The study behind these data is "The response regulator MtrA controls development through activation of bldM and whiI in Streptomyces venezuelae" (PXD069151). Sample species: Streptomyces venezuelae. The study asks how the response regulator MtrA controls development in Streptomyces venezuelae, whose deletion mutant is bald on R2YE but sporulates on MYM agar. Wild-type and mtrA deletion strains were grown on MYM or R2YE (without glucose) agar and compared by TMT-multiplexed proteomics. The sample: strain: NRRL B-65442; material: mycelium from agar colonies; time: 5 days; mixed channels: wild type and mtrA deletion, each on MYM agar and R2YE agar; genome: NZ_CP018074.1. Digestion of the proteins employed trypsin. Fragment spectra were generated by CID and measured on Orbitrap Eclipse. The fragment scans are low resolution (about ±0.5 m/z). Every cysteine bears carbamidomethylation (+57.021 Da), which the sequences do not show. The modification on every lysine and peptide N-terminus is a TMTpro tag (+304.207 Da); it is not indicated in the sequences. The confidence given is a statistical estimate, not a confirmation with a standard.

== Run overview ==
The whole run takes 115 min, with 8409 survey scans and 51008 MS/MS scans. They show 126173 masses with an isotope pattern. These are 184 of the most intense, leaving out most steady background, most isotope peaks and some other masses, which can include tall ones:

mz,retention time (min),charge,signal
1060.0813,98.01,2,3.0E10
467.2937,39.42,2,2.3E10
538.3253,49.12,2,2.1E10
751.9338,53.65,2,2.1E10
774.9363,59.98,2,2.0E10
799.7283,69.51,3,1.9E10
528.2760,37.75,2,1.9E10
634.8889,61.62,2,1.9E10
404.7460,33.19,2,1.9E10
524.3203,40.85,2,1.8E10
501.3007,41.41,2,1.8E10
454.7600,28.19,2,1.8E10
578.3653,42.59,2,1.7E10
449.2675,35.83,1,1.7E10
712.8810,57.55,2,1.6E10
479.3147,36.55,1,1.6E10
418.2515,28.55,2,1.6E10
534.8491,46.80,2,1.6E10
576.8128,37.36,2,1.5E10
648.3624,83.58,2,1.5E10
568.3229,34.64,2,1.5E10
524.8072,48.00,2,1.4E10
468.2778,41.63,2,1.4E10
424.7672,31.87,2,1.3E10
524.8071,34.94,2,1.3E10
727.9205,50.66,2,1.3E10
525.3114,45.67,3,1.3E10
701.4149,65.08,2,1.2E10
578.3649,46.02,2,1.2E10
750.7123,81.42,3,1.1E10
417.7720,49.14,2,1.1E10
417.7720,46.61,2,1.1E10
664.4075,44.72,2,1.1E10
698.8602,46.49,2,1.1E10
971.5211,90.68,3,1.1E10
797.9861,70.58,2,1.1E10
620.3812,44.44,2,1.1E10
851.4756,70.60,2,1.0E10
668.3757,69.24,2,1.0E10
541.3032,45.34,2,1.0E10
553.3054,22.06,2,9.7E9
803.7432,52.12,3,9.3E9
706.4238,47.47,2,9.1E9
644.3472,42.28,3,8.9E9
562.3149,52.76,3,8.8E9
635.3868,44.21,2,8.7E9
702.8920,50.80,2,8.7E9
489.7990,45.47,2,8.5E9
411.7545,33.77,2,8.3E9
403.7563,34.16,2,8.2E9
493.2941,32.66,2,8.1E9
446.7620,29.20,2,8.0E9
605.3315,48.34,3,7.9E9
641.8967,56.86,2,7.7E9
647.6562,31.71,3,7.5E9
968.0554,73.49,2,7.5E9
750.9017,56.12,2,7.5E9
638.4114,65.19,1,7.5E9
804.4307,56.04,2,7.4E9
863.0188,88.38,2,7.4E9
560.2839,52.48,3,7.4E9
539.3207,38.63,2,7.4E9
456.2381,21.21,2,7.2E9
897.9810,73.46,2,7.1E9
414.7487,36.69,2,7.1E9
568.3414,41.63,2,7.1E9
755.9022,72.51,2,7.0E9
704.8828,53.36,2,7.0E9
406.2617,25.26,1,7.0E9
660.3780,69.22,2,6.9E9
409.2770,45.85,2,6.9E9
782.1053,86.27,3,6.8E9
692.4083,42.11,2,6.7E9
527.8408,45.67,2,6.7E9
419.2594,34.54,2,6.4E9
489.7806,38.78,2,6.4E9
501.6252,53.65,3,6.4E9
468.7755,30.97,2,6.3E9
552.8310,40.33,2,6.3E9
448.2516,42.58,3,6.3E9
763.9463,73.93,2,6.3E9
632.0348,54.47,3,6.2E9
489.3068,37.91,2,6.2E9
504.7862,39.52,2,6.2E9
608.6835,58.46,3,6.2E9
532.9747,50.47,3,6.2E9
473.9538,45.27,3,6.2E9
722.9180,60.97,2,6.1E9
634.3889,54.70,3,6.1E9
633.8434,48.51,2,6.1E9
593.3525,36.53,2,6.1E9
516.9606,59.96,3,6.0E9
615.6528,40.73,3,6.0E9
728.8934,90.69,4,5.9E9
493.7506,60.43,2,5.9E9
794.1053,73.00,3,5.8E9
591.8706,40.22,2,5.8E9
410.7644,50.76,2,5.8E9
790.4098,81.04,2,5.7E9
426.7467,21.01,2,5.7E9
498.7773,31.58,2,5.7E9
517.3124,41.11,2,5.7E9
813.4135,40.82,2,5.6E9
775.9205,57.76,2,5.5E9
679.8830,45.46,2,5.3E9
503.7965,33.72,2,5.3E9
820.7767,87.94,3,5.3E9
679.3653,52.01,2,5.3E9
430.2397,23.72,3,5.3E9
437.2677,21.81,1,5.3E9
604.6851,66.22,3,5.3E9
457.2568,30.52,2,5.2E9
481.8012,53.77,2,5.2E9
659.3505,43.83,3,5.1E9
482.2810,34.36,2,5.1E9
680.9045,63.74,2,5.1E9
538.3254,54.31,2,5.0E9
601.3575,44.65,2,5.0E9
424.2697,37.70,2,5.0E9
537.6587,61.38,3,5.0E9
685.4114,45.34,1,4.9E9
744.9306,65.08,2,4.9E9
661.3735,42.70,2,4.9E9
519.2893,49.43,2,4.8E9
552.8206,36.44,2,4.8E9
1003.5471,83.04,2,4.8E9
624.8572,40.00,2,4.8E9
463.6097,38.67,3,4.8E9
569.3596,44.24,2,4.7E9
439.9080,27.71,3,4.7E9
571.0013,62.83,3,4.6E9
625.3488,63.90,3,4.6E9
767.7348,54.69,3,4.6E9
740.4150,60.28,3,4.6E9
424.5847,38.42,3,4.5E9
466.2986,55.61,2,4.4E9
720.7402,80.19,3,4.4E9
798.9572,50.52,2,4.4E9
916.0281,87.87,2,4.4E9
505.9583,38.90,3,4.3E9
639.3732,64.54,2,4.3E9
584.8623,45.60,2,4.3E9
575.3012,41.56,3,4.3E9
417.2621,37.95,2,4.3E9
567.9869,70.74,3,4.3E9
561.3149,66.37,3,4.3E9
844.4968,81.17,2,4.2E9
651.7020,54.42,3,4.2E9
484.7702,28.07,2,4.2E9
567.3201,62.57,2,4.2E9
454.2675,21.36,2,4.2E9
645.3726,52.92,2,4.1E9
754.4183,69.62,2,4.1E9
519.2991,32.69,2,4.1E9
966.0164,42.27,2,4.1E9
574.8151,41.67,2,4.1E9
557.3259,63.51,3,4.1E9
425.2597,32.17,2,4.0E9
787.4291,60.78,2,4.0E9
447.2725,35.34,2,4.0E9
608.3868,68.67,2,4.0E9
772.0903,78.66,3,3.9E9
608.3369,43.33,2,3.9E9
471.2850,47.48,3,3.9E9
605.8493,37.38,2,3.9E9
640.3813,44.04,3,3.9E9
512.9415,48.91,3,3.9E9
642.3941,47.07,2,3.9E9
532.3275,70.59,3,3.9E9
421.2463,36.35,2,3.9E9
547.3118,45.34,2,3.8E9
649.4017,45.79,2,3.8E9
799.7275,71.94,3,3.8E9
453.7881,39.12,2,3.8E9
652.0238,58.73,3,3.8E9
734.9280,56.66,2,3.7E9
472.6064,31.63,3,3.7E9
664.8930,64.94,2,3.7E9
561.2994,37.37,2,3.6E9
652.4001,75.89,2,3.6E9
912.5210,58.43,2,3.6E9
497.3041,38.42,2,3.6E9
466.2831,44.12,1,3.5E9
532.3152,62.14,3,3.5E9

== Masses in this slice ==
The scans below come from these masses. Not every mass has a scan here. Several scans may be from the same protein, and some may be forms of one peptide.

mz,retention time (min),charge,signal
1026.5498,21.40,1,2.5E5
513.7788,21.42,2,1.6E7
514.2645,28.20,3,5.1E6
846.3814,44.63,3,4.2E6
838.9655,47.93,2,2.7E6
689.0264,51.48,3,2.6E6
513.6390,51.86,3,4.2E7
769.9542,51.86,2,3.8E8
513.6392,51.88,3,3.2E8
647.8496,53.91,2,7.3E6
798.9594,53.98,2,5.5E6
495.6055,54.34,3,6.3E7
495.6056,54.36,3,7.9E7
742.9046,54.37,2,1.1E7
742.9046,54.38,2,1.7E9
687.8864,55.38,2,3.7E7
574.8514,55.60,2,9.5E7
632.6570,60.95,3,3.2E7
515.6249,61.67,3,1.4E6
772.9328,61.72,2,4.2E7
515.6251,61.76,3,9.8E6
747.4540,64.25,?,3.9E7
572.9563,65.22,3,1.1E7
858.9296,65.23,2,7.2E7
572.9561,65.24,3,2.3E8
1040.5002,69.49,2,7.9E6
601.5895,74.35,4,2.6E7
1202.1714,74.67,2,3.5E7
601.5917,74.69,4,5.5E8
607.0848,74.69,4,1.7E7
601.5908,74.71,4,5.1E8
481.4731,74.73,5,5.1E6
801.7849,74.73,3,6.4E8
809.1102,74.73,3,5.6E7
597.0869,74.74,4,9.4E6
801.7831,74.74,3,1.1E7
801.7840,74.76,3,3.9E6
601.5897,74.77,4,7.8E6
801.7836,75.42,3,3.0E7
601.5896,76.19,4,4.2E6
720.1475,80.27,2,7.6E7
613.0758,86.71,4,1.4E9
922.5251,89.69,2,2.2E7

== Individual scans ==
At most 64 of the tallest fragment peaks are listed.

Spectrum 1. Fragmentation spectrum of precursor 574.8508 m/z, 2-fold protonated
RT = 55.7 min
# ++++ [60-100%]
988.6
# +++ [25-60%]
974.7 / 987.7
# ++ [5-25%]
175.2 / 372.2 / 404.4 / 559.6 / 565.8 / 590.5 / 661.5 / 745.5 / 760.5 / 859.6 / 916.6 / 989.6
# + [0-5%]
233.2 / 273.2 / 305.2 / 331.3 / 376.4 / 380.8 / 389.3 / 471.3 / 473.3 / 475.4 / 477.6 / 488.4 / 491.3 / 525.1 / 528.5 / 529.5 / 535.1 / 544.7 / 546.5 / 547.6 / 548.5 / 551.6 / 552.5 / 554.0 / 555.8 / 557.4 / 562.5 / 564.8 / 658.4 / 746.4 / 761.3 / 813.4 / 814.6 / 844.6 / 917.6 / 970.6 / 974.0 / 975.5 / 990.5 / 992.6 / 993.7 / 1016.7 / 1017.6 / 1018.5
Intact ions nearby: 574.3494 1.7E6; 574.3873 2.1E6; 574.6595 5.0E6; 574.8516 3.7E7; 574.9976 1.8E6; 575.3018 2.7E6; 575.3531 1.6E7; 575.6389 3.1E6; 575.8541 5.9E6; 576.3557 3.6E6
Fragment matches:
175.2: y1 +R
389.3: y3 +VD
658.4: y6 +VAV
745.5: y7 +S
404.4: b1 +V
491.3: b2 +S
590.5: b3 +V
661.5: b4 +A
760.5: b5 +V
859.6: b6 +V
974.7: b7 +D
273.2: y2-17
372.2: y3-17
376.4: a1
565.8: precursor-18^2+
746.4: y7 iso1
975.5: b7 iso1
Leading candidate: VSVAVVDR (prob. 99%)
Protein: Heme-binding protein (DEJ46_08600, A0A5P2B204)

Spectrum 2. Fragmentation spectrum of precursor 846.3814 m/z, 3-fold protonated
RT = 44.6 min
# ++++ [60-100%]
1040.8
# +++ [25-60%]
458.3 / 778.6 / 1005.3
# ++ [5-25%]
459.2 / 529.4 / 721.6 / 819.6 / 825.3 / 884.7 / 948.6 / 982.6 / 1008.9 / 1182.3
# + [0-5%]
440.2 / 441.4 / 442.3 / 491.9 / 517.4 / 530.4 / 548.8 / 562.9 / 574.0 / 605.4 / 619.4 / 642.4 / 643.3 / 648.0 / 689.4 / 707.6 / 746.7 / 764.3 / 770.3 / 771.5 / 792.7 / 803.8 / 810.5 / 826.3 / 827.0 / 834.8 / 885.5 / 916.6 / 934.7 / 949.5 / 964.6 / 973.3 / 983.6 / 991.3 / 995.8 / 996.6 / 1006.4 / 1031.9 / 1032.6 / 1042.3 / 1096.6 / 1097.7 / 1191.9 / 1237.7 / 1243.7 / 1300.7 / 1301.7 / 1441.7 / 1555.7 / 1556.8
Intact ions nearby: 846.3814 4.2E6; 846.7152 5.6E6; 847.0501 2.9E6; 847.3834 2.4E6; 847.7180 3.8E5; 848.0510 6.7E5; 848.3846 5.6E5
Fragment matches:
458.3: y4
529.4: y5 +A
642.4: y6 +L
982.6: y9 +PDQ
1096.6: y10 +N
1243.7: y11 +M(ox)
1300.7: y12 +G
562.9: b7^2+
1237.7: b8 +L
619.4: b8^2+
648.0: b9^2+ +G
721.6: b10^2+ +M(ox)
1555.7: b11 +N
827.0: b12^2+ +P
884.7: b13^2+ +D
948.6: b14^2+ +Q
1005.3: b15^2+ +L
1040.8: b16^2+ +A
1182.3: b19^2+ +PGE
441.4: y4-17
778.6: b11^2+ or y14-18^2+
459.2: y4 iso1
530.4: y5 iso1
643.3: y6 iso1
983.6: y9 iso1
1097.7: y10 iso1
1301.7: y12 iso1
1556.8: b11 iso1
Leading candidate: HAGCSM(ox)CLGM(ox)NPDQLAPGER (prob. 99%)
Protein: 3-isopropylmalate dehydratase large subunit (leuC, A0A5P2D0H8)

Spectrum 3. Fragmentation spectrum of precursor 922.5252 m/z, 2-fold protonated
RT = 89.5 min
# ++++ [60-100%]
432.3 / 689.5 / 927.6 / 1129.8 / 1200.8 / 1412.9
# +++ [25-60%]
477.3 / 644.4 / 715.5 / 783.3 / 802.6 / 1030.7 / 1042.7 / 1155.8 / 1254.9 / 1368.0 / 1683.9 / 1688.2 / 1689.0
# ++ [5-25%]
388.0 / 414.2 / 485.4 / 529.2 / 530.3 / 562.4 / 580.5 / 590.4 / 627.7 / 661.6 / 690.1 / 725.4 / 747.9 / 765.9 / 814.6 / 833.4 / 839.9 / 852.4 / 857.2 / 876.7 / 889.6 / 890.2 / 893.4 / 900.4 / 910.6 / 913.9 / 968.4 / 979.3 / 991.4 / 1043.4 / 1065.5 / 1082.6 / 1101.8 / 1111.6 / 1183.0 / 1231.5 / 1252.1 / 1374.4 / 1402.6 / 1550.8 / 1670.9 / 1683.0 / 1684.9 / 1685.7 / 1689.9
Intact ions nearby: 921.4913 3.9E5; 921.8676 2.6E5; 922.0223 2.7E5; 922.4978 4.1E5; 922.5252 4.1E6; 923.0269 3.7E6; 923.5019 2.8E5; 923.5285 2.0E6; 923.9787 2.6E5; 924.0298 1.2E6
Fragment matches:
432.3: y4
644.4: y6 +PD
715.5: y7 +A
814.6: y8 +V
927.6: y9 +L
1042.7: y10 +D
1155.8: y11 +I
1254.9: y12 +V
1368.0: y13 +L
477.3: b2 +GD
590.4: b3 +L
689.5: b4 +V
802.6: b5 +I
1030.7: b7 +DL
1129.8: b8 +V
1200.8: b9 +A
1412.9: b11 +PD
414.2: y4-18
910.6: y9-17
562.4: a3
661.6: a4
889.6: a6
1101.8: a8
913.9: precursor-18^2+
Leading candidate: GDLVIDLVAPDGTVR (prob. 99%)
Protein: Protease (DEJ46_05545, A0A5P2AKI0)

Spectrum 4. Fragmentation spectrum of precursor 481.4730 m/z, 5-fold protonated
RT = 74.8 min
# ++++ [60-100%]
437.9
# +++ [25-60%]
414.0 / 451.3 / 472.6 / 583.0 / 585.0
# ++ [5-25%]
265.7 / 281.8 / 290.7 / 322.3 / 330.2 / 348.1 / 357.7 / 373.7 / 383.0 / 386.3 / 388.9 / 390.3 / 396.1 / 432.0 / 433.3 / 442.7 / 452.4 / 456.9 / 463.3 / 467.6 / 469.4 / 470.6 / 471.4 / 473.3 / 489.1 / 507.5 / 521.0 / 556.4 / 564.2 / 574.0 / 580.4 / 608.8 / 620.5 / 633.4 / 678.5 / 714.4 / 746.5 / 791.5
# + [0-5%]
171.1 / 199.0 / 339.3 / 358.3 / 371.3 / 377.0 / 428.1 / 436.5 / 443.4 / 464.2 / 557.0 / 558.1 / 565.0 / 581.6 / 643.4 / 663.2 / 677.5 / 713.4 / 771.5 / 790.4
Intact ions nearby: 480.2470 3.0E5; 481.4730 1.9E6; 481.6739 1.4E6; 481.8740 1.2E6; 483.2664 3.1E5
Fragment matches:
451.3: y1 +K
580.4: y2 +E
290.7: y2^2+
583.0: y8^2+
643.4: b4
714.4: b5 +A
771.5: b6 +G
556.4: b10^2+
585.0: b11^2+ +G
620.5: b12^2+ +A
677.5: y3-18
791.5: y4-17
452.4: y1 iso1
581.6: y2 iso1
Leading candidate: GAPIAGIGVAGAPSGDLDEK (prob. 90%)
Protein: Heme-binding protein (DEJ46_08600, A0A5P2B204)

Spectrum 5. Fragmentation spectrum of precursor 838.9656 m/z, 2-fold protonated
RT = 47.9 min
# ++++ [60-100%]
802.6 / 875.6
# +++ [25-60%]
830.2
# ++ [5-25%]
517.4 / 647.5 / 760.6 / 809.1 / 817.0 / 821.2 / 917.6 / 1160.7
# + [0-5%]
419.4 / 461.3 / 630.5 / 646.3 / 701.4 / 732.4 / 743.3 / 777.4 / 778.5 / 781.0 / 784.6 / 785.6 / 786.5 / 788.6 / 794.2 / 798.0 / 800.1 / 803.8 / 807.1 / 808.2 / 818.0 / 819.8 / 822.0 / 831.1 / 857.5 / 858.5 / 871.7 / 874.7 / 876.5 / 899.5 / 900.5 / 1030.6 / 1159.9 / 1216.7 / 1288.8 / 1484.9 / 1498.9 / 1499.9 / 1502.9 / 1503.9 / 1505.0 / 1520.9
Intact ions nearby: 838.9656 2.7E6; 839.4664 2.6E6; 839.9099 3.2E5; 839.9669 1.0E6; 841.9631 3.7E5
Fragment matches:
517.4: y4
802.6: y7 +GVE
917.6: y8 +D
1030.6: y9 +I
1216.7: y11 +GE
647.5: b3 +RGE
760.6: b4 +I
875.6: b5 +D
1160.7: b8 +GVE
1288.8: b9 +Q
1502.9: b11 +LT
785.6: y7-17
899.5: y8-18
630.5: b3-17
857.5: b5-18
830.2: precursor-18^2+
803.8: y7 iso1
876.5: b5 iso1
1503.9: b11 iso1
Leading candidate: RGEIDGVEQLTR (prob. 99%)
Protein: Endonuclease NucS (nucS, A0A5P2B467)

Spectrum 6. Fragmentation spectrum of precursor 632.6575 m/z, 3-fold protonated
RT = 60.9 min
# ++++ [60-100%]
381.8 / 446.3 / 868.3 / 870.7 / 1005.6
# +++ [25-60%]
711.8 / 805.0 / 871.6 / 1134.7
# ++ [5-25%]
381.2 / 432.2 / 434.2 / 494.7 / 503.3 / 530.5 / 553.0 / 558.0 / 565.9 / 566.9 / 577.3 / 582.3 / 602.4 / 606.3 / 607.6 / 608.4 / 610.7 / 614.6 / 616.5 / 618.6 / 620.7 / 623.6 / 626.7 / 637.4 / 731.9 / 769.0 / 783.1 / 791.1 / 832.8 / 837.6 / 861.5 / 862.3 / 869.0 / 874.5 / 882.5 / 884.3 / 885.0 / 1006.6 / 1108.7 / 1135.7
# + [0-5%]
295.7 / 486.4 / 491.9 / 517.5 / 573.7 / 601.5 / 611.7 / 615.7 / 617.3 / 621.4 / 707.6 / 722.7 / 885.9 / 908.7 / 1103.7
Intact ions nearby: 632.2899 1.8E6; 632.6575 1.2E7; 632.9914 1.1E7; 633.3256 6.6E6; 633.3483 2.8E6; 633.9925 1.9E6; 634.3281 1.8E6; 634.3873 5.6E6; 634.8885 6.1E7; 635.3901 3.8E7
Fragment matches:
637.4: y4
837.6: y6 +AE
908.7: y7 +A
1005.6: y8 +P
503.3: y8^2+
1134.7: y9 +E
731.9: y12^2+ +RGD
434.2: b1 +E
295.7: b2^2+ +R
381.8: b4^2+ +GD
446.3: b5^2+ +E
530.5: b7^2+ +PA
565.9: b8^2+ +A
711.8: b10^2+ +EY
805.0: b11^2+ +W
861.5: b12^2+ +L
874.5: b5-17
626.7: precursor-18^3+
1006.6: y8 iso1
1135.7: y9 iso1
Leading candidate: ERGDEPAAEYWLR (prob. 99%)
Protein: Sel1 repeat family protein (DEJ46_13045, A0A5P2APJ7)

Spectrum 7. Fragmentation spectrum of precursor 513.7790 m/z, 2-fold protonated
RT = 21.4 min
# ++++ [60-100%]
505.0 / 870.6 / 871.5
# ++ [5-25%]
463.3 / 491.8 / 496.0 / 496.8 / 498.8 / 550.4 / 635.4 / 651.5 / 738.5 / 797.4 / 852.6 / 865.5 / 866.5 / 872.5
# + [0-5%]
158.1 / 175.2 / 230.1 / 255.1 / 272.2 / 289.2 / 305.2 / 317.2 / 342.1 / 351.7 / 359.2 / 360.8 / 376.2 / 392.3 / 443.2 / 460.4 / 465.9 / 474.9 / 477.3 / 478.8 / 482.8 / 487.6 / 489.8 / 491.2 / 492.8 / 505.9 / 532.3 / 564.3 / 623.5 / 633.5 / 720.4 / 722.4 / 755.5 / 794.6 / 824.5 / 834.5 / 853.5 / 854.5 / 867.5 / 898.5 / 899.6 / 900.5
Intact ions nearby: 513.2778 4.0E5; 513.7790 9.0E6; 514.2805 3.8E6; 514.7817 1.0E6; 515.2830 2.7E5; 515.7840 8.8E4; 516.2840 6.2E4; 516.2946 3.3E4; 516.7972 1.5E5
Fragment matches:
175.2: y1 +R
376.2: y3 +SN
564.3: y5 +ST
635.4: y6 +A
392.3: b1 +S
463.3: b2 +A
550.4: b3 +S
651.5: b4 +T
738.5: b5 +S
852.6: b6 +N
272.2: y2-17
359.2: y3-17
633.5: b4-18
834.5: b6-18
505.0: precursor-18^2+
853.5: b6 iso1
Leading candidate: SASTSNR (prob. 99%)
Protein: 3-isopropylmalate dehydratase large subunit (leuC, A0A5P2D0H8)

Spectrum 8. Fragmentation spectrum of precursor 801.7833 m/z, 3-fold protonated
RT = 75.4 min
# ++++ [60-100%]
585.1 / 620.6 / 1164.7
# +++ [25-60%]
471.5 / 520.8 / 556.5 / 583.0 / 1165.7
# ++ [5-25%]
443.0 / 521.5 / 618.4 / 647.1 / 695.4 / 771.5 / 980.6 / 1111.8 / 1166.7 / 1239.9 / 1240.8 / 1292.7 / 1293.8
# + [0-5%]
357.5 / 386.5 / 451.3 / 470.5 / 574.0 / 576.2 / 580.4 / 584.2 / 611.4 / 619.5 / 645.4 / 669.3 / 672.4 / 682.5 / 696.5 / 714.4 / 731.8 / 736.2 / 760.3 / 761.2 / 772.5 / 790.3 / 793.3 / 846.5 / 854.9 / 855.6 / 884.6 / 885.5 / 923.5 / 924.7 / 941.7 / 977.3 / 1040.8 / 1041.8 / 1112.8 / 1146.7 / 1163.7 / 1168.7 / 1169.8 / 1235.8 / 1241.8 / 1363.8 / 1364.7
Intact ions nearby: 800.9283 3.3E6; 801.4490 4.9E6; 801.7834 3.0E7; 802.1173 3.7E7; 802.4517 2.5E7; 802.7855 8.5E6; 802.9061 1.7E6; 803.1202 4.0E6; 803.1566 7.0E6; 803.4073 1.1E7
Same neutral mass as scan 4, at another charge. The peaks in common include scan 4's b5, b6, b10^2+, b11^2+, b12^2+, y1, y2 and y8^2+.
Fragment matches:
451.3: y1 +K
580.4: y2 +E
695.4: y3 +D
923.5: y5 +DL
980.6: y6 +G
1164.7: y8 +PS
583.0: y8^2+
1235.8: y9 +A
618.4: y9^2+
1292.7: y10 +G
647.1: y10^2+
1363.8: y11 +A
682.5: y11^2+
714.4: b5
771.5: b6 +G
884.6: b7 +I
443.0: b7^2+
471.5: b8^2+ +G
1040.8: b9 +V
520.8: b9^2+
1111.8: b10 +A
556.5: b10^2+
1168.7: b11 +G
585.1: b11^2+
1239.9: b12 +A
620.6: b12^2+
1146.7: y8-18
772.5: b6 iso1
885.5: b7 iso1
1041.8: b9 iso1
1112.8: b10 iso1
1165.7: y8 iso1
1169.8: b11 iso1
1240.8: b12 iso1
1293.8: y10 iso1
1364.7: y11 iso1
Leading candidate: GAPIAGIGVAGAPSGDLDEK (prob. 99%)
Protein: Heme-binding protein (DEJ46_08600, A0A5P2B204)

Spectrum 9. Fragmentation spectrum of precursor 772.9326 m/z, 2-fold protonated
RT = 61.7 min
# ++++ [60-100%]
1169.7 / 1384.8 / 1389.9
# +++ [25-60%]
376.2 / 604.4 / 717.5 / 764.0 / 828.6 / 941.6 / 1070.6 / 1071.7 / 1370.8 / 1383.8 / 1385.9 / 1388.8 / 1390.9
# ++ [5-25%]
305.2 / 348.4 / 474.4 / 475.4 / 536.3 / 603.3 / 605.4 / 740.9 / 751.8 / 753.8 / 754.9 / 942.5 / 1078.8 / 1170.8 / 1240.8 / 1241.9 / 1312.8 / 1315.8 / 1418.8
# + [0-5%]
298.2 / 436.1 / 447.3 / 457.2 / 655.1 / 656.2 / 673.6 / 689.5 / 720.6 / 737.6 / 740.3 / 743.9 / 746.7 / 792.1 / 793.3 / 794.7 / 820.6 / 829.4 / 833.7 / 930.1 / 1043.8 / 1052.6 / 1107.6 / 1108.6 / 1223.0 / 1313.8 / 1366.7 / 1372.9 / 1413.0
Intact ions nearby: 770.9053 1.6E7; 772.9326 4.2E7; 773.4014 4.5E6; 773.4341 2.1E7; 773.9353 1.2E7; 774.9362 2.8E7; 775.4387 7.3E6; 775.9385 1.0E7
Fragment matches:
474.4: y4
603.3: y5 +E
828.6: y8 +GPA
941.6: y9 +L
1070.6: y10 +E
1169.7: y11 +V
376.2: b1 +A
475.4: b2 +V
604.4: b3 +E
717.5: b4 +L
1370.8: b11
1052.6: y10-18
348.4: a1
689.5: a4
746.7: a5
764.0: precursor-18^2+
605.4: b3 iso1
829.4: y8 iso1
Leading candidate: AVELGPAEVAER (prob. 99%)
Protein: Sel1 repeat family protein (DEJ46_13045, A0A5P2APJ7)

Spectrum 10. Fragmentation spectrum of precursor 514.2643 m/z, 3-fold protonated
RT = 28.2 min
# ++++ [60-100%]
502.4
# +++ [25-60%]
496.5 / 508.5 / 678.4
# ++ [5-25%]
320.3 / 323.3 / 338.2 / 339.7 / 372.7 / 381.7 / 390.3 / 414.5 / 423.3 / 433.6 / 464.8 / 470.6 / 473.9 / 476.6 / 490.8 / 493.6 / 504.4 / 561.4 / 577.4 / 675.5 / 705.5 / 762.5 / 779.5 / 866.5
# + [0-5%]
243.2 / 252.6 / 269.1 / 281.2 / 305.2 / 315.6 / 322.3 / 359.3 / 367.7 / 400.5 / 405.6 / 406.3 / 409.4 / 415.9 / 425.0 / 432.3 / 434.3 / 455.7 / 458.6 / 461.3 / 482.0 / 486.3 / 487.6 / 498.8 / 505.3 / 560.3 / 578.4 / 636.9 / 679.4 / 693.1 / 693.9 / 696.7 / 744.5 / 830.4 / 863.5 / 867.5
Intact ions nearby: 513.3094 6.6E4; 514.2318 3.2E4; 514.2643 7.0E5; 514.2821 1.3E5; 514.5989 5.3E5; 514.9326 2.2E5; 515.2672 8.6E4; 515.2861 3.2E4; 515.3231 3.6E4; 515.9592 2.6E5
Fragment matches:
406.3: y3 +HHL
577.4: y5 +GN
678.4: y6 +T
339.7: y6^2+
779.5: y7 +T
390.3: y7^2+
866.5: y8 +S
490.8: y9^2+ +N
504.4: b2 +QA
561.4: b3 +G
675.5: b4 +N
762.5: b5 +S
863.5: b6 +T
432.3: b6^2+
705.5: b11^2+
470.6: b11^3+
560.3: y5-17
744.5: b5-18
423.3: b6-18^2+
473.9: b7-18^2+
502.4: b8-18^2+ or y4-18
508.5: precursor-18^3+
505.3: b2 iso1
578.4: y5 iso1
679.4: y6 iso1
867.5: y8 iso1
Leading candidate: QAGNSTTGNHHL (prob. 99%)
Protein: histidine kinase (DEJ46_11405, A0A5P2AP65)

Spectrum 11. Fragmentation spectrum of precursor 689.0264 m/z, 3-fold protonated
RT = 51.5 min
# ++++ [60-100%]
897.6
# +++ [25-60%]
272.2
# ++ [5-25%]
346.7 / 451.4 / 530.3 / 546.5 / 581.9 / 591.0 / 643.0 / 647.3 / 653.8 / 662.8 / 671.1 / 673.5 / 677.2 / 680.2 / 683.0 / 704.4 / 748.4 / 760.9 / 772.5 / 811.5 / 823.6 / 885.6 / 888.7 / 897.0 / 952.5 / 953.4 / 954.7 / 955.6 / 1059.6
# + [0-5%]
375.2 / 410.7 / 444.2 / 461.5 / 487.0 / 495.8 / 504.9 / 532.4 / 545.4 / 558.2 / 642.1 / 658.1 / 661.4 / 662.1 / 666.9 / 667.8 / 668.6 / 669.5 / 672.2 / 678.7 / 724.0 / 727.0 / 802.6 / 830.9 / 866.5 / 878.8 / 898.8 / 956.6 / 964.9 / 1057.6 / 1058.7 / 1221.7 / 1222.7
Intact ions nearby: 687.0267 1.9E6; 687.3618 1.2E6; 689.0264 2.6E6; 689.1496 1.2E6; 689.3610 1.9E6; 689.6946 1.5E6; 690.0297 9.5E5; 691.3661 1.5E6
Fragment matches:
272.2: y2 +PR
444.2: y4 +GD
545.4: y5 +T
772.5: y7 +NL
885.6: y8 +I
1057.6: y10 +TA
591.0: b9^2+
647.3: b10^2+ +I
704.4: b11^2+ +N
760.9: b12^2+ +L
811.5: b13^2+ +T
897.6: b15^2+ +GD
581.9: b9-18^2+
1058.7: y10 iso1
Leading candidate: SYHGATSTAINLTGDPR (prob. 99%)
Protein: Aspartate aminotransferase family protein (DEJ46_21275, A0A5P2ASY6)

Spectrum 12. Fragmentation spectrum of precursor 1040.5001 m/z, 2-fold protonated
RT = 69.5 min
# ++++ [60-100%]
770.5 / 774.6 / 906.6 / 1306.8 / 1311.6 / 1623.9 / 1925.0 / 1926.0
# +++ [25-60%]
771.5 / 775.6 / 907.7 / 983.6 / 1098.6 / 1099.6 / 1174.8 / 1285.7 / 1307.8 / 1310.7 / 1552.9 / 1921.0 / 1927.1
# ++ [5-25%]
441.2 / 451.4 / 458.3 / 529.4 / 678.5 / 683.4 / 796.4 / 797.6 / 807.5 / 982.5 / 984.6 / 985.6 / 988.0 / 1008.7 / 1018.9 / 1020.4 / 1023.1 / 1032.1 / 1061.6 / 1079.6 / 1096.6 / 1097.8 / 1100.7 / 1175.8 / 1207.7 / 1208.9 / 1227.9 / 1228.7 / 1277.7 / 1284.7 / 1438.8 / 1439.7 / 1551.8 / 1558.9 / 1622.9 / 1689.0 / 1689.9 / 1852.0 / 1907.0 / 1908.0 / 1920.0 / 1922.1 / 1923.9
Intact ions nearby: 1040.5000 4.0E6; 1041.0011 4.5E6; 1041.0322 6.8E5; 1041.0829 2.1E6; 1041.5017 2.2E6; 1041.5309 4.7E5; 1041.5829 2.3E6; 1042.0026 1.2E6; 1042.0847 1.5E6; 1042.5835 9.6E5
Compared with scan 2, this peptide measures about 457.14 Da lighter. The peaks in common include that scan's y4, y5, y9 and y10. Moved by the same mass: that scan's b11 to 1098.6 (b7 here).
Fragment matches:
458.3: y4
529.4: y5 +A
770.5: y7 +QL
982.5: y9 +PD
1096.6: y10 +N
1284.7: y12 +GM
1689.0: y15 +MCL
683.4: b3 +SMC
796.4: b4 +L
1098.6: b7 +GMN
1310.7: b9 +PD
1438.8: b10 +Q
1551.8: b11 +L
1622.9: b12 +A
1079.6: y10-17
771.5: y7 iso1
1097.8: y10 iso1
Leading candidate: SMCLGMNPDQLAPGER (prob. 99%)
Protein: 3-isopropylmalate dehydratase large subunit (leuC, A0A5P2D0H8)

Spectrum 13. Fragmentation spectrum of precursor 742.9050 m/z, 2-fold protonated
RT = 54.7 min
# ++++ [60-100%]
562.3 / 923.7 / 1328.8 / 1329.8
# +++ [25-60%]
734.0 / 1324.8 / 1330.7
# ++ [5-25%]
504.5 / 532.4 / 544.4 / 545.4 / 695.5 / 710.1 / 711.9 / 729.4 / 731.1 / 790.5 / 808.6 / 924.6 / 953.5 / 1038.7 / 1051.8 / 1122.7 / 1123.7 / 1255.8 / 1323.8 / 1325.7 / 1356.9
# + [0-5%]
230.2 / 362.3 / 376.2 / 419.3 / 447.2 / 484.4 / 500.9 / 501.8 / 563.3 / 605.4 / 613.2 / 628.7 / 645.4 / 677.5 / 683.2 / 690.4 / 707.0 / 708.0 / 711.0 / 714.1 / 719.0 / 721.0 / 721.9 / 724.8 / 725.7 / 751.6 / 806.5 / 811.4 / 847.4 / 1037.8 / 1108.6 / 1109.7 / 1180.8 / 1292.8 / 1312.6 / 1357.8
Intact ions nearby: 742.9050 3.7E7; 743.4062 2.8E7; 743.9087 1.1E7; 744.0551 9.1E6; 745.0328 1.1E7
Fragment matches:
562.3: y5
790.5: y7 +LD
953.5: y8 +Y
362.3: b1 +G
419.3: b2 +G
532.4: b3 +I
695.5: b4 +Y
808.6: b5 +L
923.7: b6 +D
1051.8: b7 +Q
1122.7: b8 +A
544.4: y5-18
677.5: b4-18
1292.8: b10-18
504.5: a3
734.0: precursor-18^2+
563.3: y5 iso1
924.6: b6 iso1
Leading candidate: GGIYLDQASTR (prob. 99%)
Protein: DUF5667 domain-containing protein (DEJ46_22505, A0A5P2ATK3)

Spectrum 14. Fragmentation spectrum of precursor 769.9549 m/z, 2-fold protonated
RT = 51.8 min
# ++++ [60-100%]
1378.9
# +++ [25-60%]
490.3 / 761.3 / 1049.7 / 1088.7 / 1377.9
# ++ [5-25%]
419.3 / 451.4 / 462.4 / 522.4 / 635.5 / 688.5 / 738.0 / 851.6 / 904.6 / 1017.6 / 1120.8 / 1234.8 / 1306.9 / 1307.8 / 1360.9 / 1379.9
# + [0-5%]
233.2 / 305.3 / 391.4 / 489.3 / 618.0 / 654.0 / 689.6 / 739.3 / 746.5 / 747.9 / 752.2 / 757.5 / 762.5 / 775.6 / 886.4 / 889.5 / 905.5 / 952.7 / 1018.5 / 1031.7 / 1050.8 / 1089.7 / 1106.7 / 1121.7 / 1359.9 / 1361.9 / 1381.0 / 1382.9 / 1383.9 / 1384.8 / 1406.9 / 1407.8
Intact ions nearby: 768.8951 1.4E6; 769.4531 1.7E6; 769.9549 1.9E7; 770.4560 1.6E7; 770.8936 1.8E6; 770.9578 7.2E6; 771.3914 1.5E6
Fragment matches:
451.4: y1 +K
522.4: y2 +A
635.5: y3 +L
851.6: y5 +SE
952.7: y6 +T
1049.7: y7 +P
1120.8: y8 +A
419.3: b1 +N
490.3: b2 +A
688.5: b4 +PT
904.6: b6 +SE
1017.6: b7 +L
1088.7: b8 +A
746.5: y4-18
1031.7: y7-18
391.4: a1
462.4: a2
761.3: precursor-18^2+
689.6: b4 iso1
905.5: b6 iso1
1018.5: b7 iso1
1050.8: y7 iso1
1089.7: b8 iso1
1121.7: y8 iso1
Leading candidate: NAPTSELAK (prob. 99%)
Protein: Heme-binding protein (DEJ46_08600, A0A5P2B204)

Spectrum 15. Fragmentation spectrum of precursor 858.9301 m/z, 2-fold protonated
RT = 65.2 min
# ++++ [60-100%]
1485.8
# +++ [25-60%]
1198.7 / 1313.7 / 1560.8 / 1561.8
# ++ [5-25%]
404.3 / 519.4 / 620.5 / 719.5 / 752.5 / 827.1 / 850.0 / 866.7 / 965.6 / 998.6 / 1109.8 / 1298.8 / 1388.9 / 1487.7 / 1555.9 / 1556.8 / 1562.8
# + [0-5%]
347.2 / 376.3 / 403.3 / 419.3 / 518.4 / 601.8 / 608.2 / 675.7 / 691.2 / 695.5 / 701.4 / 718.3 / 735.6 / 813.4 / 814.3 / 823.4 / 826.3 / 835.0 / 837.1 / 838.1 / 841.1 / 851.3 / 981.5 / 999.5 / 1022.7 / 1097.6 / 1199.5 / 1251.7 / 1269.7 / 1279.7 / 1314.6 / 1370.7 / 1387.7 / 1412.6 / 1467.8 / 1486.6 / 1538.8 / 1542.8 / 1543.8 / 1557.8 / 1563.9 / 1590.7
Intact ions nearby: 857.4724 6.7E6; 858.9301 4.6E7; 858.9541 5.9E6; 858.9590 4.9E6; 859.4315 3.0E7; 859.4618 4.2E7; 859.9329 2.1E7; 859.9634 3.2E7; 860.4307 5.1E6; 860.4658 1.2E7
Fragment matches:
752.5: y7
851.3: y8 +V
998.6: y9 +F
1097.6: y10 +V
1198.7: y11 +T
1313.7: y12 +D
404.3: b1 +V
519.4: b2 +D
620.5: b3 +T
719.5: b4 +V
866.7: b5 +F
965.6: b6 +V
1022.7: b7 +G
1109.8: b8 +S
1269.7: b9 +C
1370.7: b10 +T
1485.8: b11 +N(deam)
1542.8: b12 +G
701.4: b4-18
1467.8: b11-18
850.0: precursor-18^2+
999.5: y9 iso1
1199.5: y11 iso1
1314.6: y12 iso1
1543.8: b12 iso1
Leading candidate: VDTVFVGSCTN(deam)GR (prob. 99%)
Protein: 3-isopropylmalate dehydratase large subunit (leuC, A0A5P2D0H8)

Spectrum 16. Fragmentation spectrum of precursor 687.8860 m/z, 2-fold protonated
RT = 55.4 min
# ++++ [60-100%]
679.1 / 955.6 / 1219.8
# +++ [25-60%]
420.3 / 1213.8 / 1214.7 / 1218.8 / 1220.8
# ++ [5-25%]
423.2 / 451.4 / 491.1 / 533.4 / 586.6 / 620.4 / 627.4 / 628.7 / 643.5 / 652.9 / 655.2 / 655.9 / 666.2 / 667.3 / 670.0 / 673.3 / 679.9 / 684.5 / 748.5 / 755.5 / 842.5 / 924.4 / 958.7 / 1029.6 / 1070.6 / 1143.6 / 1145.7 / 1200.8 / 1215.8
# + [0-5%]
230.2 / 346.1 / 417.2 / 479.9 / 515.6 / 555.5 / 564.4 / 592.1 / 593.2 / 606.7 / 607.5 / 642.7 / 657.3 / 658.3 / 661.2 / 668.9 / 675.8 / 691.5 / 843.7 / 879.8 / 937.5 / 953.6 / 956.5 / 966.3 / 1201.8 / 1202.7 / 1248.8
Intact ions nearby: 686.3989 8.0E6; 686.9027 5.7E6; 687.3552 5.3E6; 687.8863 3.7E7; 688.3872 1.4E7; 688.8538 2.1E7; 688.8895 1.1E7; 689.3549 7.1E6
Fragment matches:
346.1: y3 +NGR
417.2: y4 +A
627.4: y6 +PL
684.5: y7 +G
755.5: y8 +A
842.5: y9 +S
955.6: y10 +L
420.3: b1 +D
533.4: b2 +L
620.4: b3 +S
691.5: b4 +A
748.5: b5 +G
958.7: b7 +PL
1029.6: b8 +A
1143.6: b9 +N
1200.8: b10 +G
937.5: y10-18
673.3: b4-18
679.1: precursor-18^2+
843.7: y9 iso1
956.5: y10 iso1
1201.8: b10 iso1
Leading candidate: DLSAGPLANGR (prob. 99%)
Protein: histidine kinase (DEJ46_11405, A0A5P2AP65)

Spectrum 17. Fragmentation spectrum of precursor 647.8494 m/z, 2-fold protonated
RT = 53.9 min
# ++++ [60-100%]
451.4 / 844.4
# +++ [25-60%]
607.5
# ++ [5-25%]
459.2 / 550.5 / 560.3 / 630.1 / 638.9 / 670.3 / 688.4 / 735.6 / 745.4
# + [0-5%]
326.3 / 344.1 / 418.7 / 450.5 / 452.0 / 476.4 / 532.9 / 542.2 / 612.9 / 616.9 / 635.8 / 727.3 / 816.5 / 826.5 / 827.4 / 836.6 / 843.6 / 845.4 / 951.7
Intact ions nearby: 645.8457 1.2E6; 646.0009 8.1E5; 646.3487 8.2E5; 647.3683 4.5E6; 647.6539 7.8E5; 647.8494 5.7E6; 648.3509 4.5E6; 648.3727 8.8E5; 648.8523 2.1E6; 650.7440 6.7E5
Fragment matches: -
Leading candidate: unidentified

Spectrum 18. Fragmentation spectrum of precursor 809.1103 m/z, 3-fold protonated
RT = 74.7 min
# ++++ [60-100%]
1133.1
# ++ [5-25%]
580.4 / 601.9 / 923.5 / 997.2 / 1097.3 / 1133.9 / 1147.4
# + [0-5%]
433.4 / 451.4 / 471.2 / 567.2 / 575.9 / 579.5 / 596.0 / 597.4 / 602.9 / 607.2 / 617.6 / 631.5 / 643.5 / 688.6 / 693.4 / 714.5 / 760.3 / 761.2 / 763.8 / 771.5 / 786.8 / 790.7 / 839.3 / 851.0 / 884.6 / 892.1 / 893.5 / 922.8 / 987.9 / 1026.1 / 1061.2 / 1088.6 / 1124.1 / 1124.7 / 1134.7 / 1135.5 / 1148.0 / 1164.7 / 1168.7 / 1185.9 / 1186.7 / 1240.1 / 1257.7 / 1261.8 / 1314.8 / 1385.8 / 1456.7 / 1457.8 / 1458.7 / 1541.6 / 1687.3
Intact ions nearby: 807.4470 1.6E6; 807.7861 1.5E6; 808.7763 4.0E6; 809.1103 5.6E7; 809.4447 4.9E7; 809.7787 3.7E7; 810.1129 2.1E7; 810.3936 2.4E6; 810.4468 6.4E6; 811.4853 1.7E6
Against scan 8, the neutral mass is about 21.98 Da heavier. The peaks in common include scan 8's y2. Shifted by that mass: scan 8's y8 to 1186.7, y10 to 1314.8, y11 to 1385.8.
Fragment matches:
580.4: y2 +EK
1186.7: y8
1314.8: y10 +GA
1385.8: y11 +A
892.1: y16^2+
997.2: y18^2+ +PI
643.5: b4
923.5: b18^2+
Leading candidate: GAPIAGIGVAGAPSGDLDEK with a sodium ion in place of a proton (+21.982 Da) (unlocalised) (prob. 90%)
Protein: Heme-binding protein (DEJ46_08600, A0A5P2B204)

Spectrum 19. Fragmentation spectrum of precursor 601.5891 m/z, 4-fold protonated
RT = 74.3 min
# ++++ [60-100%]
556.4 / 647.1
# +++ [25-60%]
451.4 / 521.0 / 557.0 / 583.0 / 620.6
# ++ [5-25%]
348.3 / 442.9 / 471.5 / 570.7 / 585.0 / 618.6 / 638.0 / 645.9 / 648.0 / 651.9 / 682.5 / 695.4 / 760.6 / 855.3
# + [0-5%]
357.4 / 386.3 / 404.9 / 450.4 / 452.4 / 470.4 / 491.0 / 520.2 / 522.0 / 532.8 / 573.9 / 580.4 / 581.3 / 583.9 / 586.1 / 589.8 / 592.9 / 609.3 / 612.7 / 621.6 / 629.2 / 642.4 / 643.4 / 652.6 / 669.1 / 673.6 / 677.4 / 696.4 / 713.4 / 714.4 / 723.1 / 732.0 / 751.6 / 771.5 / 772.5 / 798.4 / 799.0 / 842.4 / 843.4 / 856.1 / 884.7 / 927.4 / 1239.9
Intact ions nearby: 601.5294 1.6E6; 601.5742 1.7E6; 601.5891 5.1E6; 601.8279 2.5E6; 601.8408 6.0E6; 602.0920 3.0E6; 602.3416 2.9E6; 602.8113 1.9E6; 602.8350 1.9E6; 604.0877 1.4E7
The same neutral mass as scan 8, in a different charge state. Recurring here: that scan's b12, b12^2+, y1, y3, y8^2+, y9^2+, y10^2+ and y11^2+.
Fragment matches:
451.4: y1 +K
695.4: y3 +DE
348.3: y3^2+
404.9: y4^2+ +L
583.0: y8^2+
618.6: y9^2+ +A
647.1: y10^2+ +G
682.5: y11^2+ +A
760.6: y13^2+ +GV
714.4: b5
771.5: b6 +G
442.9: b7^2+ +I
471.5: b8^2+ +G
521.0: b9^2+ +V
556.4: b10^2+ +A
585.0: b11^2+ +G
1239.9: b12 +A
620.6: b12^2+
855.3: b17^2+
638.0: y10-18^2+
673.6: y11-18^2+
452.4: y1 iso1
772.5: b6 iso1
Leading candidate: GAPIAGIGVAGAPSGDLDEK (prob. 99%)
Protein: Heme-binding protein (DEJ46_08600, A0A5P2B204)

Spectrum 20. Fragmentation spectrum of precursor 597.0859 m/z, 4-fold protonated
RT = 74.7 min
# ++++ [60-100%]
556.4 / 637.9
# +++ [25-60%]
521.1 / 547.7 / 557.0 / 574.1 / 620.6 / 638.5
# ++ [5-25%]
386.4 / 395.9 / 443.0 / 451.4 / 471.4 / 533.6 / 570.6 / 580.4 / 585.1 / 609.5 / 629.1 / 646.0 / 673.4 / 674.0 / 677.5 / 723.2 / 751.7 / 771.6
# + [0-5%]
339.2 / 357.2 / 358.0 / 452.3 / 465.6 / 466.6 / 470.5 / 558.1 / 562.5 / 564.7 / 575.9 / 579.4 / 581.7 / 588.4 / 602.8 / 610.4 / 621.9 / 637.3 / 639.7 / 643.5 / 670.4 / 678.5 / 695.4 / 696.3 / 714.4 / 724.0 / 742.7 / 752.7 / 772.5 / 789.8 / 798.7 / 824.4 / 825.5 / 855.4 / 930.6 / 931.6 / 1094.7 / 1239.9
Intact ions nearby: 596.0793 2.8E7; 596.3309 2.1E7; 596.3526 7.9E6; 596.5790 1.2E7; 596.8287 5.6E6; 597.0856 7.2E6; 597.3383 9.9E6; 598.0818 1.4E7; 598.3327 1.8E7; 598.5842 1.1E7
Against scan 19, the neutral mass is about 18.01 Da lighter. The peaks in common include that scan's b7^2+, b8^2+, b9^2+, b10^2+, b11^2+, b12, b12^2+ and y1. Moved by the same mass, divided by the ion's charge: that scan's y3 to 677.5, y3^2+ to 339.2, y4^2+ to 395.9, y8^2+ to 574.1, y9^2+ to 609.5.
Fragment matches:
451.4: y1 +K
580.4: y2 +E
677.5: y3 +D(-h2o)
339.2: y3^2+
395.9: y4^2+ +L
574.1: y8^2+
609.5: y9^2+ +A
637.9: y10^2+ +G
673.4: y11^2+ +A
723.2: y12^2+ +V
751.7: y13^2+ +G
771.6: b6
443.0: b7^2+ +I
471.4: b8^2+ +G
521.1: b9^2+ +V
556.4: b10^2+ +A
585.1: b11^2+ +G
1239.9: b12 +A
620.6: b12^2+
798.7: b16^2+
562.5: y2-18
629.1: y10-18^2+
547.7: b10-18^2+
452.3: y1 iso1
678.5: y3 iso1
Leading candidate: GAPIAGIGVAGAPSGDLD(-h2o)EK (prob. 75%); GAPIAGIGVAGAPSGDLDE(-h2o)K (prob. 5%)
The peaks do not settle the modification site.
Protein: Heme-binding protein (DEJ46_08600, A0A5P2B204), if the peptide is right

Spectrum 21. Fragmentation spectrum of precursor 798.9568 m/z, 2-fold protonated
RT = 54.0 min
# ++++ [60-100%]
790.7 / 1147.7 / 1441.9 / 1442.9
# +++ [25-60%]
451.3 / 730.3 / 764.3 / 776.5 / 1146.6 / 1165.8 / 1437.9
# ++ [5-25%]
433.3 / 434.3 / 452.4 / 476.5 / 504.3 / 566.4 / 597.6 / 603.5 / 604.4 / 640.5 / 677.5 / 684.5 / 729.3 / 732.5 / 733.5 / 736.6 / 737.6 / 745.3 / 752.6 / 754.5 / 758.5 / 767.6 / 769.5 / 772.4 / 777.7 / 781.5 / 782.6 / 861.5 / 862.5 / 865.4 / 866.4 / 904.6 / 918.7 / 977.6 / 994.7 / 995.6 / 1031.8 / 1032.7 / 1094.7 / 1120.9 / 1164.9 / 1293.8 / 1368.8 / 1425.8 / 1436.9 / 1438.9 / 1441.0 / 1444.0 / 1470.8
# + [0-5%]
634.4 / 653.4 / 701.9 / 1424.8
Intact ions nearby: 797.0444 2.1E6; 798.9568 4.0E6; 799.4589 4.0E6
Fragment matches:
451.3: y1 +K
566.4: y2 +D
736.6: y4 +GL
865.4: y5 +E
994.7: y6 +E
1164.9: y8 +AV
433.3: b1 +Q
504.3: b2 +A
603.5: b3 +V
732.5: b4 +E
861.5: b5 +E
918.7: b6 +G
1031.8: b7 +L
1146.6: b8 +D
977.6: y6-17
1147.7: y8-17
476.5: a2
452.4: y1 iso1
604.4: b3 iso1
Leading candidate: QAVEEGLDK (prob. 99%)
Protein: 3-isopropylmalate dehydratase large subunit (leuC, A0A5P2D0H8)

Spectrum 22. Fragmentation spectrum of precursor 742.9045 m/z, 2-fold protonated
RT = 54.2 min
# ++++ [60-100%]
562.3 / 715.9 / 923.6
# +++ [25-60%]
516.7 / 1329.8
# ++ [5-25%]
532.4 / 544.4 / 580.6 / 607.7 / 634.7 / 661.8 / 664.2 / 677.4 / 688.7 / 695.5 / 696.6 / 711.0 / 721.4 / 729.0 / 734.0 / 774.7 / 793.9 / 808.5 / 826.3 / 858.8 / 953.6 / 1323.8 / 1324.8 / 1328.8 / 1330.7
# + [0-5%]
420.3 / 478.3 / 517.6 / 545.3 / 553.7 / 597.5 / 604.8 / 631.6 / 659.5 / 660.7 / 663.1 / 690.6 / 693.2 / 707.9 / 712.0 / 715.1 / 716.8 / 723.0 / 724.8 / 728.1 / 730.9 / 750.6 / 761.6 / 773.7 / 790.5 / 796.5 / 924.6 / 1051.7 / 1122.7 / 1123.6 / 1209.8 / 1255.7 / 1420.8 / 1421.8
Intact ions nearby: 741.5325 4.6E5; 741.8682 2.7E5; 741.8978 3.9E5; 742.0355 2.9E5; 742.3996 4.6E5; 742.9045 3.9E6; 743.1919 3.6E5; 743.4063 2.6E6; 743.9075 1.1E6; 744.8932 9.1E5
The same precursor as scan 13. Recurring here: that scan's b3, b4, b5, b6, b7, b8, y5 and y8.
Fragment matches:
562.3: y5
677.4: y6 +D
953.6: y8 +YL
1123.6: y10 +GI
532.4: b3 +GGI
695.5: b4 +Y
808.5: b5 +L
923.6: b6 +D
1051.7: b7 +Q
1122.7: b8 +A
1209.8: b9 +S
544.4: y5-18
734.0: precursor-18^2+
924.6: b6 iso1
Leading candidate: GGIYLDQASTR (prob. 99%)
Protein: DUF5667 domain-containing protein (DEJ46_22505, A0A5P2ATK3)

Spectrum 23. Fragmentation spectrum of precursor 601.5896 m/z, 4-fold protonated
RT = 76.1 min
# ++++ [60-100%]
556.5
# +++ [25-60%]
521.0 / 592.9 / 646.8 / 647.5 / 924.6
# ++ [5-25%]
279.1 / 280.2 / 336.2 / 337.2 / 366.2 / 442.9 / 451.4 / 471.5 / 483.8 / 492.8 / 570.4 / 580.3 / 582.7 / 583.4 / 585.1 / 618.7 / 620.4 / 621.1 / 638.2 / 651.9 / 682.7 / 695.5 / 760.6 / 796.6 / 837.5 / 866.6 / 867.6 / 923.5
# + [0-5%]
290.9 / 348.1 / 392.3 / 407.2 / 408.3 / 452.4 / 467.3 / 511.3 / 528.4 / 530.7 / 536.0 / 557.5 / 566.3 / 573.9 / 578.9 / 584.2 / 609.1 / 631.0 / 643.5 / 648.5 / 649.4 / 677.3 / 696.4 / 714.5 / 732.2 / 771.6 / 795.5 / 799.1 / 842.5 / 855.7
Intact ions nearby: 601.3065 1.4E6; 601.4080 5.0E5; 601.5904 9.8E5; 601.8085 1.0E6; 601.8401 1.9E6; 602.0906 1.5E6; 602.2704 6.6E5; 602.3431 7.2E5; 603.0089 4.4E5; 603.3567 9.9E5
The same neutral mass as scan 4, at another charge. Recurring here: that scan's b5, b6, b10^2+, b11^2+, b12^2+, y1, y2 and y8^2+.
Fragment matches:
451.4: y1 +K
580.3: y2 +E
695.5: y3 +D
923.5: y5 +DL
582.7: y8^2+ +PSG
618.7: y9^2+ +A
646.8: y10^2+ +G
682.7: y11^2+ +A
760.6: y13^2+ +GV
643.5: b4
714.5: b5 +A
771.6: b6 +G
442.9: b7^2+ +I
471.5: b8^2+ +G
521.0: b9^2+ +V
556.5: b10^2+ +A
585.1: b11^2+ +G
620.4: b12^2+ +A
866.6: b7-18
452.4: y1 iso1
Leading candidate: GAPIAGIGVAGAPSGDLDEK (prob. 99%)
Protein: Heme-binding protein (DEJ46_08600, A0A5P2B204)

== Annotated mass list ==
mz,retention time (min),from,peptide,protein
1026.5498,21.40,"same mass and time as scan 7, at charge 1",SASTSNR,leuC
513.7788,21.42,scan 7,SASTSNR,leuC
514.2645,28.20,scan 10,QAGNSTTGNHHL,histidine kinase (A0A5P2AP65)
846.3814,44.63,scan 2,HAGCSM(ox)CLGM(ox)NPDQLAPGER,leuC
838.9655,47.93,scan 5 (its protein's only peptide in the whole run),RGEIDGVEQLTR,nucS (rests on one peptide)
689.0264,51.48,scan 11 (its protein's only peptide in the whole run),SYHGATSTAINLTGDPR,Aspartate aminotransferase family protein (A0A5P2ASY6) (rests on one peptide)
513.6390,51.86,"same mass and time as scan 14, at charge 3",NAPTSELAK,Heme-binding protein (A0A5P2B204)
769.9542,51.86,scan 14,NAPTSELAK,Heme-binding protein (A0A5P2B204)
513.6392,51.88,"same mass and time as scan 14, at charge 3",NAPTSELAK,Heme-binding protein (A0A5P2B204)
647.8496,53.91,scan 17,unassigned,-
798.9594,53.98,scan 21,QAVEEGLDK,leuC
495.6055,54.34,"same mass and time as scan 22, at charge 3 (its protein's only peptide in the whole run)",GGIYLDQASTR,DUF5667 domain-containing protein (A0A5P2ATK3) (rests on one peptide)
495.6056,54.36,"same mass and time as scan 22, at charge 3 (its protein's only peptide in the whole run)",GGIYLDQASTR,DUF5667 domain-containing protein (A0A5P2ATK3) (rests on one peptide)
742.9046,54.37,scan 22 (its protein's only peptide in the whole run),GGIYLDQASTR,DUF5667 domain-containing protein (A0A5P2ATK3) (rests on one peptide)
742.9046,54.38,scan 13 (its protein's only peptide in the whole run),GGIYLDQASTR,DUF5667 domain-containing protein (A0A5P2ATK3) (rests on one peptide)
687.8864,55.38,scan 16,DLSAGPLANGR,histidine kinase (A0A5P2AP65)
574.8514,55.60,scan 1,VSVAVVDR,Heme-binding protein (A0A5P2B204)
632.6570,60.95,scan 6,ERGDEPAAEYWLR,Sel1 repeat family protein (A0A5P2APJ7)
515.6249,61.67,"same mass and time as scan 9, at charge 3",AVELGPAEVAER,Sel1 repeat family protein (A0A5P2APJ7)
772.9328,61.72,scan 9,AVELGPAEVAER,Sel1 repeat family protein (A0A5P2APJ7)
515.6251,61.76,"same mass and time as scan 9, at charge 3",AVELGPAEVAER,Sel1 repeat family protein (A0A5P2APJ7)
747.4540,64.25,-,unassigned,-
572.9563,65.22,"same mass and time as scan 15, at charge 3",VDTVFVGSCTN(deam)GR,leuC
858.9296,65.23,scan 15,VDTVFVGSCTN(deam)GR,leuC
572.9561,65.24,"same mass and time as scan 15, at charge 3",VDTVFVGSCTN(deam)GR,leuC
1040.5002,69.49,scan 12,SMCLGMNPDQLAPGER,leuC
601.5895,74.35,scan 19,GAPIAGIGVAGAPSGDLDEK,Heme-binding protein (A0A5P2B204)
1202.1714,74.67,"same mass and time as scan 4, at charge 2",GAPIAGIGVAGAPSGDLDEK,Heme-binding protein (A0A5P2B204)
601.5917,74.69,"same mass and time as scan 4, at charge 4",GAPIAGIGVAGAPSGDLDEK,Heme-binding protein (A0A5P2B204)
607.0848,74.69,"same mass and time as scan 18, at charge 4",GAPIAGIGVAGAPSGDLDEK with a sodium ion in place of a proton (+21.982 Da); the site is not settled,Heme-binding protein (A0A5P2B204)
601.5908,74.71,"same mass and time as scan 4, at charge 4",GAPIAGIGVAGAPSGDLDEK,Heme-binding protein (A0A5P2B204)
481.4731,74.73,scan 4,GAPIAGIGVAGAPSGDLDEK,Heme-binding protein (A0A5P2B204)
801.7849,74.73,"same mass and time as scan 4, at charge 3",GAPIAGIGVAGAPSGDLDEK,Heme-binding protein (A0A5P2B204)
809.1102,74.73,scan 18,GAPIAGIGVAGAPSGDLDEK with a sodium ion in place of a proton (+21.982 Da); the site is not settled,Heme-binding protein (A0A5P2B204)
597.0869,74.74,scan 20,GAPIAGIGVAGAPSGDLD(-h2o)EK (uncertain),"Heme-binding protein (A0A5P2B204), if the peptide is right"
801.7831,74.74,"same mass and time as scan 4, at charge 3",GAPIAGIGVAGAPSGDLDEK,Heme-binding protein (A0A5P2B204)
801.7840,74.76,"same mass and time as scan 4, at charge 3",GAPIAGIGVAGAPSGDLDEK,Heme-binding protein (A0A5P2B204)
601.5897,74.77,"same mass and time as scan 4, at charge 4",GAPIAGIGVAGAPSGDLDEK,Heme-binding protein (A0A5P2B204)
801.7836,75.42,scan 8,GAPIAGIGVAGAPSGDLDEK,Heme-binding protein (A0A5P2B204)
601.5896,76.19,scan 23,GAPIAGIGVAGAPSGDLDEK,Heme-binding protein (A0A5P2B204)
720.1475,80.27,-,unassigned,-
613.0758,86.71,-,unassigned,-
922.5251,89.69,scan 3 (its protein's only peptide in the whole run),GDLVIDLVAPDGTVR,Protease (A0A5P2AKI0) (rests on one peptide)

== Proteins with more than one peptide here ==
- Scans 1, 4, 8, 14, 18, 19 and 23: 3 peptides of Heme-binding protein (DEJ46_08600, A0A5P2B204). These scans cover residues 84-91, 123-131 and 158-177 of its 188 residues. Scan 20 may belong here too.
- Scans 2, 7, 12, 15 and 21: 5 peptides of 3-isopropylmalate dehydratase large subunit (leuC, A0A5P2D0H8). These scans cover residues 339-351, 385-393 and 404-430 of its 476 residues.
- Scans 6 and 9: 2 peptides of Sel1 repeat family protein (DEJ46_13045, A0A5P2APJ7). These scans cover residues 146-158 and 636-647 of its 661 residues.
- Scans 10 and 16: 2 peptides of histidine kinase (DEJ46_11405, A0A5P2AP65). These scans cover residues 178-188 and 1321-1332 of its 1340 residues.